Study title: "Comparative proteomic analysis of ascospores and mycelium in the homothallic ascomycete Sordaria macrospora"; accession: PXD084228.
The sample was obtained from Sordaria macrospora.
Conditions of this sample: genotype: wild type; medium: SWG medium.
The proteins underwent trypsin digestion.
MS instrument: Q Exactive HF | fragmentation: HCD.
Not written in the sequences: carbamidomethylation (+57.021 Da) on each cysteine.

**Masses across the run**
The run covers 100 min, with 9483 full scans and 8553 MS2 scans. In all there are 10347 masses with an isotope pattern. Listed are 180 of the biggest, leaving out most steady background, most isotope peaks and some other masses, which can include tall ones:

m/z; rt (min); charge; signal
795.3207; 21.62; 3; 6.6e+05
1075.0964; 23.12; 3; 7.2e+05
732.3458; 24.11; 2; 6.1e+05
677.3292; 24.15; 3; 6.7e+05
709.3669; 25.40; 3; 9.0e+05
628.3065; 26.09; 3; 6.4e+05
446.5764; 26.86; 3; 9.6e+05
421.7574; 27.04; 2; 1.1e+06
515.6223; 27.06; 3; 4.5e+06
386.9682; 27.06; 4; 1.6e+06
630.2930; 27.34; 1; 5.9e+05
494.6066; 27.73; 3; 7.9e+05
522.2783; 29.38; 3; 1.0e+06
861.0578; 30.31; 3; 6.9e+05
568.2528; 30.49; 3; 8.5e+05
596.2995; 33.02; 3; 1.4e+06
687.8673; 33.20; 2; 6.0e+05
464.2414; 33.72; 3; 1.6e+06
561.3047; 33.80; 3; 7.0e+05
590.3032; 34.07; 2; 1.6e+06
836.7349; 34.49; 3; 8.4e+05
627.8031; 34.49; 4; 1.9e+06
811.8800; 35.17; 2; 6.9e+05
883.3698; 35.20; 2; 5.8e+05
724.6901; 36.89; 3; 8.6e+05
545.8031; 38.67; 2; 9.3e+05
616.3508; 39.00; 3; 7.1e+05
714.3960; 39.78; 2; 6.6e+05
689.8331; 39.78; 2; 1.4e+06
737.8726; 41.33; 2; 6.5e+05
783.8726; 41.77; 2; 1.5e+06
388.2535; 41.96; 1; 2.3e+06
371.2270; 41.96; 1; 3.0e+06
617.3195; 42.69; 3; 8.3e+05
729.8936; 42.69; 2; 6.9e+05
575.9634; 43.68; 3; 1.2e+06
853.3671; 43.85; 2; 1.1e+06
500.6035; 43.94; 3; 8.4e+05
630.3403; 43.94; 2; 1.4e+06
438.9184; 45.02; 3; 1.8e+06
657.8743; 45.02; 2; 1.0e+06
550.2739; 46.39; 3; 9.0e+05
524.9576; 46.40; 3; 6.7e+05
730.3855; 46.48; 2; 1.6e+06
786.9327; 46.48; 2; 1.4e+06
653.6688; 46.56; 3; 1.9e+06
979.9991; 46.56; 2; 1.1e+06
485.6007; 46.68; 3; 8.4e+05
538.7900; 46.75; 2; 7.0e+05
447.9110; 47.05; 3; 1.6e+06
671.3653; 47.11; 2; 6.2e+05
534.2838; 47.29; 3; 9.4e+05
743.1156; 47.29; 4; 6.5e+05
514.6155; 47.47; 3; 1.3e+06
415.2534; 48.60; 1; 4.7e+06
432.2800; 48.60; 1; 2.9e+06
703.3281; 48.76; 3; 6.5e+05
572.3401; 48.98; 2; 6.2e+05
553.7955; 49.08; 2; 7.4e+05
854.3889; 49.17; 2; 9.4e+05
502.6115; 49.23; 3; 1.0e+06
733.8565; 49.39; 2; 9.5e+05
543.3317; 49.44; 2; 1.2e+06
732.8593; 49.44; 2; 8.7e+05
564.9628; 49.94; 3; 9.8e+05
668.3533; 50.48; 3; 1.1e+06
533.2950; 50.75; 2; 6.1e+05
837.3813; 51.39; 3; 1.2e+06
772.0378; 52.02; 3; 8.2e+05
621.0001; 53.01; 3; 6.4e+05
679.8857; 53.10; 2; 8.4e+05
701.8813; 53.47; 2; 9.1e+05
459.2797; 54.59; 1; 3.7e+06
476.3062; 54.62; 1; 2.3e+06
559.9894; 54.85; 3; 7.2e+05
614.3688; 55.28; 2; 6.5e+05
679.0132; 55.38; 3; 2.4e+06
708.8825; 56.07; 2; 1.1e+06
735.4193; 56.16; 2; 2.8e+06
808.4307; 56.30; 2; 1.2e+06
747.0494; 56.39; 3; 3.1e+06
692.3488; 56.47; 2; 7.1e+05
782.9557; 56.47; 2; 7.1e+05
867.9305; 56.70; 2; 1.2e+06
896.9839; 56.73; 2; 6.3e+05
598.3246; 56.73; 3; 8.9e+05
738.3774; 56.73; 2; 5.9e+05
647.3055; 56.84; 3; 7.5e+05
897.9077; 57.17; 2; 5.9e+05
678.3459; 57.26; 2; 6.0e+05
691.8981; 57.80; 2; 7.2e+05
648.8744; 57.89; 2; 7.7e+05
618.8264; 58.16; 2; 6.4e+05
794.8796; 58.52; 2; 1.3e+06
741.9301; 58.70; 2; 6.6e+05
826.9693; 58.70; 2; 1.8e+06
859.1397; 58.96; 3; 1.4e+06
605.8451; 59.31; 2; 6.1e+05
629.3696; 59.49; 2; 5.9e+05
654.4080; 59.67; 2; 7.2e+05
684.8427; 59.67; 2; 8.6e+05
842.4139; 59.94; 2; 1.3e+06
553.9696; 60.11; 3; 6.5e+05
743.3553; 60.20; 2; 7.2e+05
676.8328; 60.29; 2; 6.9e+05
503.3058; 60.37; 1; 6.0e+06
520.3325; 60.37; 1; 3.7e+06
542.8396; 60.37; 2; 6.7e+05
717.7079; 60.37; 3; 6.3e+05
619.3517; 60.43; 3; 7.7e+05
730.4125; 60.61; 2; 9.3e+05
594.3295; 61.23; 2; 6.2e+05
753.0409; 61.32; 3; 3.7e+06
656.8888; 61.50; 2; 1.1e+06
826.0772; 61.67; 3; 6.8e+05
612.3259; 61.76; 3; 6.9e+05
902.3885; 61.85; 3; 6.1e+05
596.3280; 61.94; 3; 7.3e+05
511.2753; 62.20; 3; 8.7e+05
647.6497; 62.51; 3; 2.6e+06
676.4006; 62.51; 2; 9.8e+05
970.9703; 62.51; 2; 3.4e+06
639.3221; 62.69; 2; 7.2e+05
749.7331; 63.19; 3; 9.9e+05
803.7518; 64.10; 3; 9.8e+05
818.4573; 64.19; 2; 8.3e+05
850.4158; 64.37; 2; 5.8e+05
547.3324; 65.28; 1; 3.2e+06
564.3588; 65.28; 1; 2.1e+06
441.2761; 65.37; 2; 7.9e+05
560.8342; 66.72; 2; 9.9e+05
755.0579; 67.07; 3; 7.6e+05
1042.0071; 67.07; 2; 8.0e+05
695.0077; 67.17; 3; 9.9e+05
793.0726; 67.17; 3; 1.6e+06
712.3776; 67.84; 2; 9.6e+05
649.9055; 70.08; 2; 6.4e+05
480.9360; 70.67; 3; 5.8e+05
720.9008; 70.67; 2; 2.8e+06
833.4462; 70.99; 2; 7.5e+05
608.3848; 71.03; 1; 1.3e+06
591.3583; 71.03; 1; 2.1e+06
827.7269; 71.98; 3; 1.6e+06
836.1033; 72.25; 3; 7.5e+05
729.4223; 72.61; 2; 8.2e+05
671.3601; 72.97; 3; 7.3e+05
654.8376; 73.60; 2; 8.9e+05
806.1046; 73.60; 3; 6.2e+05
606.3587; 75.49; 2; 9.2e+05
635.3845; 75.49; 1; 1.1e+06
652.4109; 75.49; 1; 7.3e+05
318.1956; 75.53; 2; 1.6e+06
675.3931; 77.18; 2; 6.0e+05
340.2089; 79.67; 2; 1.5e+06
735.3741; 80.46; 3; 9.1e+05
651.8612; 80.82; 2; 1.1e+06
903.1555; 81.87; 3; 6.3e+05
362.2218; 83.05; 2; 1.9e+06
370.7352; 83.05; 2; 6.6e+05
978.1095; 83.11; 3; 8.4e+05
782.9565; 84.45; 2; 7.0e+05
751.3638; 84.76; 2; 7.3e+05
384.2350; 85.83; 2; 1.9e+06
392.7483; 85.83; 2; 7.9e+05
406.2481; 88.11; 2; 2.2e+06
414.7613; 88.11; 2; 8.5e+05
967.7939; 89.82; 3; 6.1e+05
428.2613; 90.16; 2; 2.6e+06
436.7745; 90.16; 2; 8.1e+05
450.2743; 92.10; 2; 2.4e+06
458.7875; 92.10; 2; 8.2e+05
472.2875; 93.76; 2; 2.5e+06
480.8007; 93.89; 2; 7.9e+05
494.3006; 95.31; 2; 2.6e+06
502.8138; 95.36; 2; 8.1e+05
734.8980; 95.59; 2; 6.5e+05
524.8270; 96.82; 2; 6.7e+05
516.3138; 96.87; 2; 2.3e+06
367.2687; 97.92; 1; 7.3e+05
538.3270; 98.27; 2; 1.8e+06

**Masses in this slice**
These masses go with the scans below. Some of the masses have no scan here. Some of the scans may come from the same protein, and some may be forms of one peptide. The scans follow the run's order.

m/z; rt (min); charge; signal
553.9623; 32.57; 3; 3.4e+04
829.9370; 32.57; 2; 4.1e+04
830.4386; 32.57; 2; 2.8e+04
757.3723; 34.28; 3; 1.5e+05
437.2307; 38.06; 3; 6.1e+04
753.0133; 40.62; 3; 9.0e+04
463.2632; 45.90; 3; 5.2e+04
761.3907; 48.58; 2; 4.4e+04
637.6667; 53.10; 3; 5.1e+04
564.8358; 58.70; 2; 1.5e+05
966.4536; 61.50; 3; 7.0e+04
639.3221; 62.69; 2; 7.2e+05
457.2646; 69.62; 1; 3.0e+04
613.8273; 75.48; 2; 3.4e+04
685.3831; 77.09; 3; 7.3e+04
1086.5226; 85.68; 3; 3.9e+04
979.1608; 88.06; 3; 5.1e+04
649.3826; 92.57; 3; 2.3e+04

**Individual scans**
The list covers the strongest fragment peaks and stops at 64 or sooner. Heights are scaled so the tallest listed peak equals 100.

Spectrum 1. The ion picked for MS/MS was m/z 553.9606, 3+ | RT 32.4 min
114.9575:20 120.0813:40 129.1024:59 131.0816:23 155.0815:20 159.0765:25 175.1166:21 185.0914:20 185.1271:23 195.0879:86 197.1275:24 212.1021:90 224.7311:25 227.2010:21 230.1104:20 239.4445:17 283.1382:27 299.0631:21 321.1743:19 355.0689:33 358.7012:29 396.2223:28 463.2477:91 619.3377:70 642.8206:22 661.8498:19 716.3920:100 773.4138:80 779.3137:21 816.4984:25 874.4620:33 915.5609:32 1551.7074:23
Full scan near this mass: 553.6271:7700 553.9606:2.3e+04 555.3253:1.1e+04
Ranked matches:
- ASAAALAASATGPGVAASSK via the M+1 peak (confidence 0.90)
From: Uncharacterized protein (SMACR_05203, A0A8S8ZNV6)
Peak assignments: 129.10 (y1-H2O) | 131.08 (a2) | 155.08 (internal-GP) | 159.08 (b2) | 185.13 (internal-AL) | 212.10 (b3-H2O) | 230.11 (b3) | 283.14 (b4-H2O) | 321.17 (y3) | 358.70 (y8²⁺) | 396.22 (internal-PGVAA) | 463.25 (y5) | 619.34 (y7) | 716.39 (y8) | 773.41 (y9) | 874.46 (y10)

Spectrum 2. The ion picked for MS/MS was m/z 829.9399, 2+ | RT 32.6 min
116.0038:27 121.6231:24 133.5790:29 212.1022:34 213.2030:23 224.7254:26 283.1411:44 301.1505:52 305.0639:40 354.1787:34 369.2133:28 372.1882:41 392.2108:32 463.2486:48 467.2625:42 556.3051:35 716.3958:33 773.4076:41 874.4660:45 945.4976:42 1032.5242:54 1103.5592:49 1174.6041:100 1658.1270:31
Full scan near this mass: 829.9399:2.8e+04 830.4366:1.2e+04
Ranked matches:
- ASAAALAASATGPGVAASSK (confidence 0.99)
From: Uncharacterized protein (SMACR_05203, A0A8S8ZNV6)
Peak assignments: 212.10 (b3-H2O) | 283.14 (b4-H2O) | 301.15 (b4) | 354.18 (b5-H2O) | 372.19 (b5) | 392.21 (y4) | 463.25 (y5) | 467.26 (b6-H2O) | 556.31 (b7) | 716.40 (y8) | 773.41 (y9) | 874.47 (y10) | 945.50 (y11) | 1032.52 (y12) | 1103.56 (y13) | 1174.60 (y14)

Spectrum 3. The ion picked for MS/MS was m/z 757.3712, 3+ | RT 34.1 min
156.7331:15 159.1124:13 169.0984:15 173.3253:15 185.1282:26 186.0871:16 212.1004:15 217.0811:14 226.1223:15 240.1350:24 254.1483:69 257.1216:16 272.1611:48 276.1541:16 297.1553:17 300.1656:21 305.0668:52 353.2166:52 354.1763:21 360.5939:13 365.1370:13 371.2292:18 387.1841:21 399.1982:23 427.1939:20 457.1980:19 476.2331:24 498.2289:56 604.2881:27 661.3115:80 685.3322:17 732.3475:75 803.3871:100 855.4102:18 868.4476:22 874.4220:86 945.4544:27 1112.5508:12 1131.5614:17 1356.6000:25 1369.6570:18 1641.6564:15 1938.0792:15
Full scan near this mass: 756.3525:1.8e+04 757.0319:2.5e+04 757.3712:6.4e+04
Ranked matches: unknown

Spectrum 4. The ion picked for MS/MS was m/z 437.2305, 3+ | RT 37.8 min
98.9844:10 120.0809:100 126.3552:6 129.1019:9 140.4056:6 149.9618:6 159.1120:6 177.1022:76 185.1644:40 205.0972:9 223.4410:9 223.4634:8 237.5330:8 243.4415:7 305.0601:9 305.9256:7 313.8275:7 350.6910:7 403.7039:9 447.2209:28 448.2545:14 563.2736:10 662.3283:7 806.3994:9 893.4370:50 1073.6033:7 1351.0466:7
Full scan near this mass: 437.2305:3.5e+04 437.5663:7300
Ranked matches:
- GFIVSDKDFGPK (confidence 0.90)
From: Dehydrogenase FUB6 (SMACR_05844, A0A8S8ZIN7)
Peak assignments: 120.08 (immonium F) | 129.10 (y1-H2O) | 177.10 (a2) | 205.10 (b2) | 403.70 (y7²⁺) | 447.22 (y8²⁺) | 448.25 (y4) | 563.27 (y5) | 806.40 (y7) | 893.44 (y8)

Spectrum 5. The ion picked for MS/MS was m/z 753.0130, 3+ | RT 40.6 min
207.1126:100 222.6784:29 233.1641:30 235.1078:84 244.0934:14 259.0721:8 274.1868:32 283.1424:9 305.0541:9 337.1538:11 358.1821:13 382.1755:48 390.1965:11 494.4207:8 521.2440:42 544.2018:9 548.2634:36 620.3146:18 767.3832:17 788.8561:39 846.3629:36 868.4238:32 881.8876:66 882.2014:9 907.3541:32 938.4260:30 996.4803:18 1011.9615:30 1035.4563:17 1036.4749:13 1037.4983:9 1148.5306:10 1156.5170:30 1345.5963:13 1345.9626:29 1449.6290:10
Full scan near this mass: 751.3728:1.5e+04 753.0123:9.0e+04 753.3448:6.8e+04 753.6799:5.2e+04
Ranked matches:
- AYFLADGAGNELKDEDSANEK (confidence 0.99)
From: NmrA-like domain-containing protein (SMACR_07474, A0A8S8ZJ84)
Peak assignments: 207.11 (a2) | 235.11 (b2) | 244.09 (internal-NE) | 382.18 (b3) | 390.20 (y3) | 548.26 (y5) | 788.86 (y15²⁺) | 846.36 (y16²⁺) | 881.89 (y17²⁺) | 907.35 (y8) | 938.43 (y18²⁺) | 1011.96 (y19²⁺) | 1035.46 (y9) | 1148.53 (y10)

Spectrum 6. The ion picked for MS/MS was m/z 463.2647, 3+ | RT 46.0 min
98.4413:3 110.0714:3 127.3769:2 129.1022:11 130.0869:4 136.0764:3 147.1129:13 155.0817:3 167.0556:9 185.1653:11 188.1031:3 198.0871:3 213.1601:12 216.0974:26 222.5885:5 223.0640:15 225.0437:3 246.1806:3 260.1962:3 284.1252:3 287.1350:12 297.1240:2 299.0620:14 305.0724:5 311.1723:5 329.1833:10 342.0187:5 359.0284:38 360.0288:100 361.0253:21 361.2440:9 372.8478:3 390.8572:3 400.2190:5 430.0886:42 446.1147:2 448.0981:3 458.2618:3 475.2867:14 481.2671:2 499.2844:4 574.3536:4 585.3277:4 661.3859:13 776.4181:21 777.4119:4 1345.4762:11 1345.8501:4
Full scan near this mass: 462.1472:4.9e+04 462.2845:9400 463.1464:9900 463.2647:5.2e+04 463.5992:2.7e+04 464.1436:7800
Ranked matches:
- VLSQALDSVNTLK (confidence 0.99)
From: Leukotriene A-4 hydrolase homolog (SMACR_09169, A0A8S9A0X3)
Peak assignments: 129.10 (y1-H2O) | 130.09 (y1-NH3) | 147.11 (y1) | 185.17 (a2) | 213.16 (b2) | 260.20 (y2) | 287.14 (internal-SQA) | 311.17 (internal-LSQ-H2O) | 329.18 (internal-LSQ) | 361.24 (y3) | 400.22 (internal-LSQA) | 458.26 (y4-NH3) | 475.29 (y4) | 499.28 (b5) | 574.35 (y5) | 661.39 (y6) | 776.42 (y7)

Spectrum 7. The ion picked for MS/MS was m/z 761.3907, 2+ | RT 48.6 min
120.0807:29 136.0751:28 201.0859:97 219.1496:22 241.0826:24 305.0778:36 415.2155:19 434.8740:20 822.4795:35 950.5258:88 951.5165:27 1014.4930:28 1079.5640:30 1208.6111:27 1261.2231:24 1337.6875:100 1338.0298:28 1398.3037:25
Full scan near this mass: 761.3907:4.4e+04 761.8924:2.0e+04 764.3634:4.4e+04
Ranked matches:
- EAIEEGAYVNLSVK (confidence 0.90)
From: Phosphatidylglycerol/phosphatidylinositol transfer protein (SMACR_01756, A0A8S9A4E4)
Peak assignments: 136.08 (immonium Y) | 201.09 (b2) | 950.53 (y9) | 1079.56 (y10) | 1208.61 (y11)

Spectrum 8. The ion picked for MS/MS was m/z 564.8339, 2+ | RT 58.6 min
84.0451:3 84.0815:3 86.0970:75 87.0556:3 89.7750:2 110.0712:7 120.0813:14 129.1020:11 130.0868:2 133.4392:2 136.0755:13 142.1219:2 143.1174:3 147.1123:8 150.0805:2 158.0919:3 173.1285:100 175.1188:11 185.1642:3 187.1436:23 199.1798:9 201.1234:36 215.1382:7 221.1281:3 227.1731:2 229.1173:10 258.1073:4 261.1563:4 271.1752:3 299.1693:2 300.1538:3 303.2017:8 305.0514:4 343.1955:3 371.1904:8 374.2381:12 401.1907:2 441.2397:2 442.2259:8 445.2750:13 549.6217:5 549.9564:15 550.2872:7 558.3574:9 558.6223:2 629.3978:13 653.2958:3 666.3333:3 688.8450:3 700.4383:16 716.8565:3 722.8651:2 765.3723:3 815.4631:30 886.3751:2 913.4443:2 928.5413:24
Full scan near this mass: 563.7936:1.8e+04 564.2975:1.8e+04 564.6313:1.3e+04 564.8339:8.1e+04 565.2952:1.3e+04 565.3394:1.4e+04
Ranked matches:
- SIIDAAIAAGVK (confidence 0.99)
From: NmrA-like domain-containing protein (SMACR_07474, A0A8S8ZJ84)
Peak assignments: 84.08 (immonium K-NH3) | 86.10 (immonium L/I) | 129.10 (y1-H2O) | 130.09 (y1-NH3) | 147.11 (y1) | 173.13 (a2) | 199.18 (internal-II-CO) | 201.12 (b2) | 227.17 (internal-II) | 229.12 (internal-ID) | 258.11 (internal-DAA) | 271.18 (y6-NH3²⁺) | 299.17 (internal-AAGV) | 300.15 (internal-IDA) | 303.20 (y3) | 371.19 (internal-IDAA) | 374.24 (y4) | 445.28 (y5) | 558.36 (y6) | 629.40 (y7) | 700.44 (y8) | 815.46 (y9) | 928.54 (y10)

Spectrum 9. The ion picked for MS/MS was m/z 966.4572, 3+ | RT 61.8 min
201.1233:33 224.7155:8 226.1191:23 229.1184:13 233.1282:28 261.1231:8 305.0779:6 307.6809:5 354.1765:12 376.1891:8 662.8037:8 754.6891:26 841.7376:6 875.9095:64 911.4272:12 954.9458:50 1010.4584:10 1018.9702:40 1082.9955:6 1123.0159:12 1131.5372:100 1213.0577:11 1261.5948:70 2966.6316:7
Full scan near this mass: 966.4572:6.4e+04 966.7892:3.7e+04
Ranked matches:
- DLFPYPQQSAPLTDSSSGLSSASDRDR (confidence 0.90)
From: Uncharacterized protein (SMACR_05203, A0A8S8ZNV6)
Peak assignments: 201.12 (a2) | 226.12 (internal-PQ) | 229.12 (b2) | 233.13 (internal-PY-CO) | 261.12 (internal-PY) | 354.18 (internal-PQQ) | 376.19 (b3) | 662.80 (y13²⁺) | 875.91 (y17²⁺) | 911.43 (y18²⁺) | 954.95 (y19²⁺) | 1010.46 (y20-NH3²⁺) | 1018.97 (y20²⁺) | 1083.00 (y21²⁺) | 1123.02 (y22-NH3²⁺) | 1131.54 (y22²⁺) | 1213.06 (y23²⁺) | 1261.59 (y24²⁺)

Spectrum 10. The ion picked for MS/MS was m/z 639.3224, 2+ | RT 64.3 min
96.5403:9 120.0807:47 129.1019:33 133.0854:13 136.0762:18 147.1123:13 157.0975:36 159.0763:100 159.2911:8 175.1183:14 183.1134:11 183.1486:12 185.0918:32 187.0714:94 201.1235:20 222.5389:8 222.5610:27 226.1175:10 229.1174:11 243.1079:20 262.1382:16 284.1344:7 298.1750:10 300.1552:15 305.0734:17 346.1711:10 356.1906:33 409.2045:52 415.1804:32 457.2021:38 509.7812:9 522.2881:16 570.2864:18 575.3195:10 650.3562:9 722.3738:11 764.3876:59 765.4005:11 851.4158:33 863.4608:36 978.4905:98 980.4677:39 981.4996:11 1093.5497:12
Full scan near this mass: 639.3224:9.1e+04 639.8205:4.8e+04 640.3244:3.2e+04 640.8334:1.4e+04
Ranked matches:
- DALDVNQIFDK (confidence 0.99)
From: Leukotriene A-4 hydrolase homolog (SMACR_09169, A0A8S9A0X3)
Peak assignments: 120.08 (immonium F) | 129.10 (y1-H2O) | 147.11 (y1) | 159.08 (a2) | 187.07 (b2) | 201.12 (internal-LD-CO) | 229.12 (internal-LD) | 243.11 (internal-NQ) | 262.14 (y2) | 300.16 (b3) | 356.19 (internal-NQI) | 409.20 (y3) | 415.18 (b4) | 457.20 (internal-DVNQ) | 522.29 (y4) | 650.36 (y5) | 764.39 (y6) | 851.42 (b8-H2O) | 863.46 (y7) | 978.49 (y8)

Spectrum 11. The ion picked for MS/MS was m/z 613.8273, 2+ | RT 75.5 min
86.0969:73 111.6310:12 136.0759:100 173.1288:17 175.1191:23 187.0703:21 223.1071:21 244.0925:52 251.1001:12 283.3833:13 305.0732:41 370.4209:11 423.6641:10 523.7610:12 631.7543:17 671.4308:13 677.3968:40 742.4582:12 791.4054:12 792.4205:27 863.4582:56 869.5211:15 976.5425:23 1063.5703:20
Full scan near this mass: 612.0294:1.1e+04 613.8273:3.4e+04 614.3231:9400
Ranked matches:
- YSLADFEILR (confidence 0.99)
From: cAMP-dependent protein kinase (SMACR_07080, A0A8S8ZHK5)
Peak assignments: 86.10 (immonium L/I) | 136.08 (immonium Y) | 175.12 (y1) | 187.07 (internal-AD) | 223.11 (a2) | 251.10 (b2) | 677.40 (y5) | 792.42 (y6) | 863.46 (y7) | 976.54 (y8) | 1063.57 (y9)

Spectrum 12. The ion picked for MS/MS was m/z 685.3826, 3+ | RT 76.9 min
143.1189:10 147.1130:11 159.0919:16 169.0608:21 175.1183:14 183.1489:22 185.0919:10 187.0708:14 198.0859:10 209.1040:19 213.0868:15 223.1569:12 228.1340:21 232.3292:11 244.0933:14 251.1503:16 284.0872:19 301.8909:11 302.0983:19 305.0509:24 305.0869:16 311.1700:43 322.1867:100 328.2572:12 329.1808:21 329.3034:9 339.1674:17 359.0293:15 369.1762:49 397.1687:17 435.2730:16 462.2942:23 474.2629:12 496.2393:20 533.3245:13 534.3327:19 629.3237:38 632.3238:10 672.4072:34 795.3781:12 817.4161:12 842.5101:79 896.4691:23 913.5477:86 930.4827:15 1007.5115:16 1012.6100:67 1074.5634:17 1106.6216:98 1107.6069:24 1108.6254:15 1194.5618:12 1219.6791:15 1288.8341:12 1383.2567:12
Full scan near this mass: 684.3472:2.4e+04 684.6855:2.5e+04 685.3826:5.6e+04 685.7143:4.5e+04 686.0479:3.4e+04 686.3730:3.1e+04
Ranked matches:
- EGDLVIAHLPIAEYATLTK (confidence 0.90)
From: Dehydrogenase FUB6 (SMACR_05844, A0A8S8ZIN7)
Peak assignments: 147.11 (y1) | 169.06 (b2-H2O) | 187.07 (b2) | 284.09 (b3-H2O) | 302.10 (b3) | 322.19 (internal-IAH) | 397.17 (b4-H2O) | 435.27 (internal-IAHL) | 462.29 (y4) | 496.24 (b5-H2O) | 533.32 (y5) | 817.42 (b8-H2O) | 896.47 (y8) | 1106.62 (y10) | 1219.68 (y11)

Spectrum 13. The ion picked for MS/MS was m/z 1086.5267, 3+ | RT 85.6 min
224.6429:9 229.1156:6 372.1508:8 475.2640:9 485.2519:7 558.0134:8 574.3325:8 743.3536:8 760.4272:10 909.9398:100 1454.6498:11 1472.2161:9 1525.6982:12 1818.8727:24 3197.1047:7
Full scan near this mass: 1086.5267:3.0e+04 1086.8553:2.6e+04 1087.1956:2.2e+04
Ranked matches:
- DQQIYGAGSTSIFAPPVAEDESSFSVVSNVR (confidence 0.60)
From: Eukaryotic translation initiation factor 3 subunit D (SMACR_00329, A0A8S9A703), if the peptide is right
Peak assignments: 372.15 (b3) | 475.26 (y4) | 574.33 (y5) | 760.43 (y7) | 909.94 (y17²⁺) | 1454.65 (y13) | 1525.70 (y14) | 1818.87 (y17)

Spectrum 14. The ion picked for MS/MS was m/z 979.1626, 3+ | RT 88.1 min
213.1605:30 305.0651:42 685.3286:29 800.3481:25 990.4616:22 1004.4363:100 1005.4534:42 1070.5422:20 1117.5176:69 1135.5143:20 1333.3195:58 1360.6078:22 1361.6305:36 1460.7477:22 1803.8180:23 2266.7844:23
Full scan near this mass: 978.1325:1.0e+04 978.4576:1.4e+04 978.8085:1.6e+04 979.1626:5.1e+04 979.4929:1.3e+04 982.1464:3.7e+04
Ranked matches:
- VIGSVGSDEKLDFIINELGFDGGFNYK via the M+2 peak (confidence 0.90)
From: Dehydrogenase FUB6 (SMACR_05844, A0A8S8ZIN7)
Peak assignments: 213.16 (b2) | 685.33 (y6) | 800.35 (y7) | 1004.44 (y9) | 1117.52 (y10) | 1360.61 (y12) | 1460.75 (b14)

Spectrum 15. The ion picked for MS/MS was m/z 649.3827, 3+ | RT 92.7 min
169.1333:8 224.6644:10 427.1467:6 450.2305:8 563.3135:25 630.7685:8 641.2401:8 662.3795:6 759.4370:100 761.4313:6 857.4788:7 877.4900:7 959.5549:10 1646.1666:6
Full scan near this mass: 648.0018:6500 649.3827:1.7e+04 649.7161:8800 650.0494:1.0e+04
Ranked matches:
- AATFVILSALSIPVISTSR (confidence 0.90)
From: Eukaryotic translation initiation factor 3 subunit A (TIF32, A0A8S8ZVP5)
Peak assignments: 450.23 (y4) | 563.31 (y5) | 662.38 (y6) | 759.44 (y7) | 959.55 (y9)

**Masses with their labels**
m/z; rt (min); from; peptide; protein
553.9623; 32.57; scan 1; ASAAALAASATGPGVAASSK via the M+1 peak; Uncharacterized protein (A0A8S8ZNV6)
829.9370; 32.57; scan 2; ASAAALAASATGPGVAASSK; Uncharacterized protein (A0A8S8ZNV6)
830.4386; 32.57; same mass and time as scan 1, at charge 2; ASAAALAASATGPGVAASSK via the M+1 peak; Uncharacterized protein (A0A8S8ZNV6)
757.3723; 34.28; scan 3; not assigned; -
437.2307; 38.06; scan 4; GFIVSDKDFGPK; Dehydrogenase FUB6 (A0A8S8ZIN7)
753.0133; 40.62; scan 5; AYFLADGAGNELKDEDSANEK; NmrA-like domain-containing protein (A0A8S8ZJ84)
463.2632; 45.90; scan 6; VLSQALDSVNTLK; Leukotriene A-4 hydrolase homolog (A0A8S9A0X3)
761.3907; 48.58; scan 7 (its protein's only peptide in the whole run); EAIEEGAYVNLSVK; Phosphatidylglycerol/phosphatidylinositol transfer protein (A0A8S9A4E4) (rests on one peptide)
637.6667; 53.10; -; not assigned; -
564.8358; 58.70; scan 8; SIIDAAIAAGVK; NmrA-like domain-containing protein (A0A8S8ZJ84)
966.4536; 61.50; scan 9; DLFPYPQQSAPLTDSSSGLSSASDRDR; Uncharacterized protein (A0A8S8ZNV6)
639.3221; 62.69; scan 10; DALDVNQIFDK; Leukotriene A-4 hydrolase homolog (A0A8S9A0X3)
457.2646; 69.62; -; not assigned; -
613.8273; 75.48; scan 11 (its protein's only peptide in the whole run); YSLADFEILR; cAMP-dependent protein kinase (A0A8S8ZHK5) (rests on one peptide)
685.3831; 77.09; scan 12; EGDLVIAHLPIAEYATLTK; Dehydrogenase FUB6 (A0A8S8ZIN7)
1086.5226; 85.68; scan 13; DQQIYGAGSTSIFAPPVAEDESSFSVVSNVR (uncertain); Eukaryotic translation initiation factor 3 subunit D (A0A8S9A703), if the peptide is right
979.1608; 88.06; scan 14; VIGSVGSDEKLDFIINELGFDGGFNYK via the M+2 peak; Dehydrogenase FUB6 (A0A8S8ZIN7)
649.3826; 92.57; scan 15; AATFVILSALSIPVISTSR; TIF32

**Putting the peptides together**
- Scans 1, 2 and 9: 2 peptides of Uncharacterized protein (SMACR_05203, A0A8S8ZNV6). These scans cover residues 21-67 of its 400 residues.
- Scans 4, 12 and 14: 3 peptides of Dehydrogenase FUB6 (SMACR_05844, A0A8S8ZIN7). These scans cover residues 96-114, 188-214 and 289-300 of its 354 residues.
- Scans 5 and 8: 2 peptides of NmrA-like domain-containing protein (SMACR_07474, A0A8S8ZJ84). These scans cover residues 90-101 and 268-288 of its 312 residues.
- Scans 6 and 10: 2 peptides of Leukotriene A-4 hydrolase homolog (SMACR_09169, A0A8S9A0X3). These scans cover residues 529-539 and 747-759 of its 1022 residues.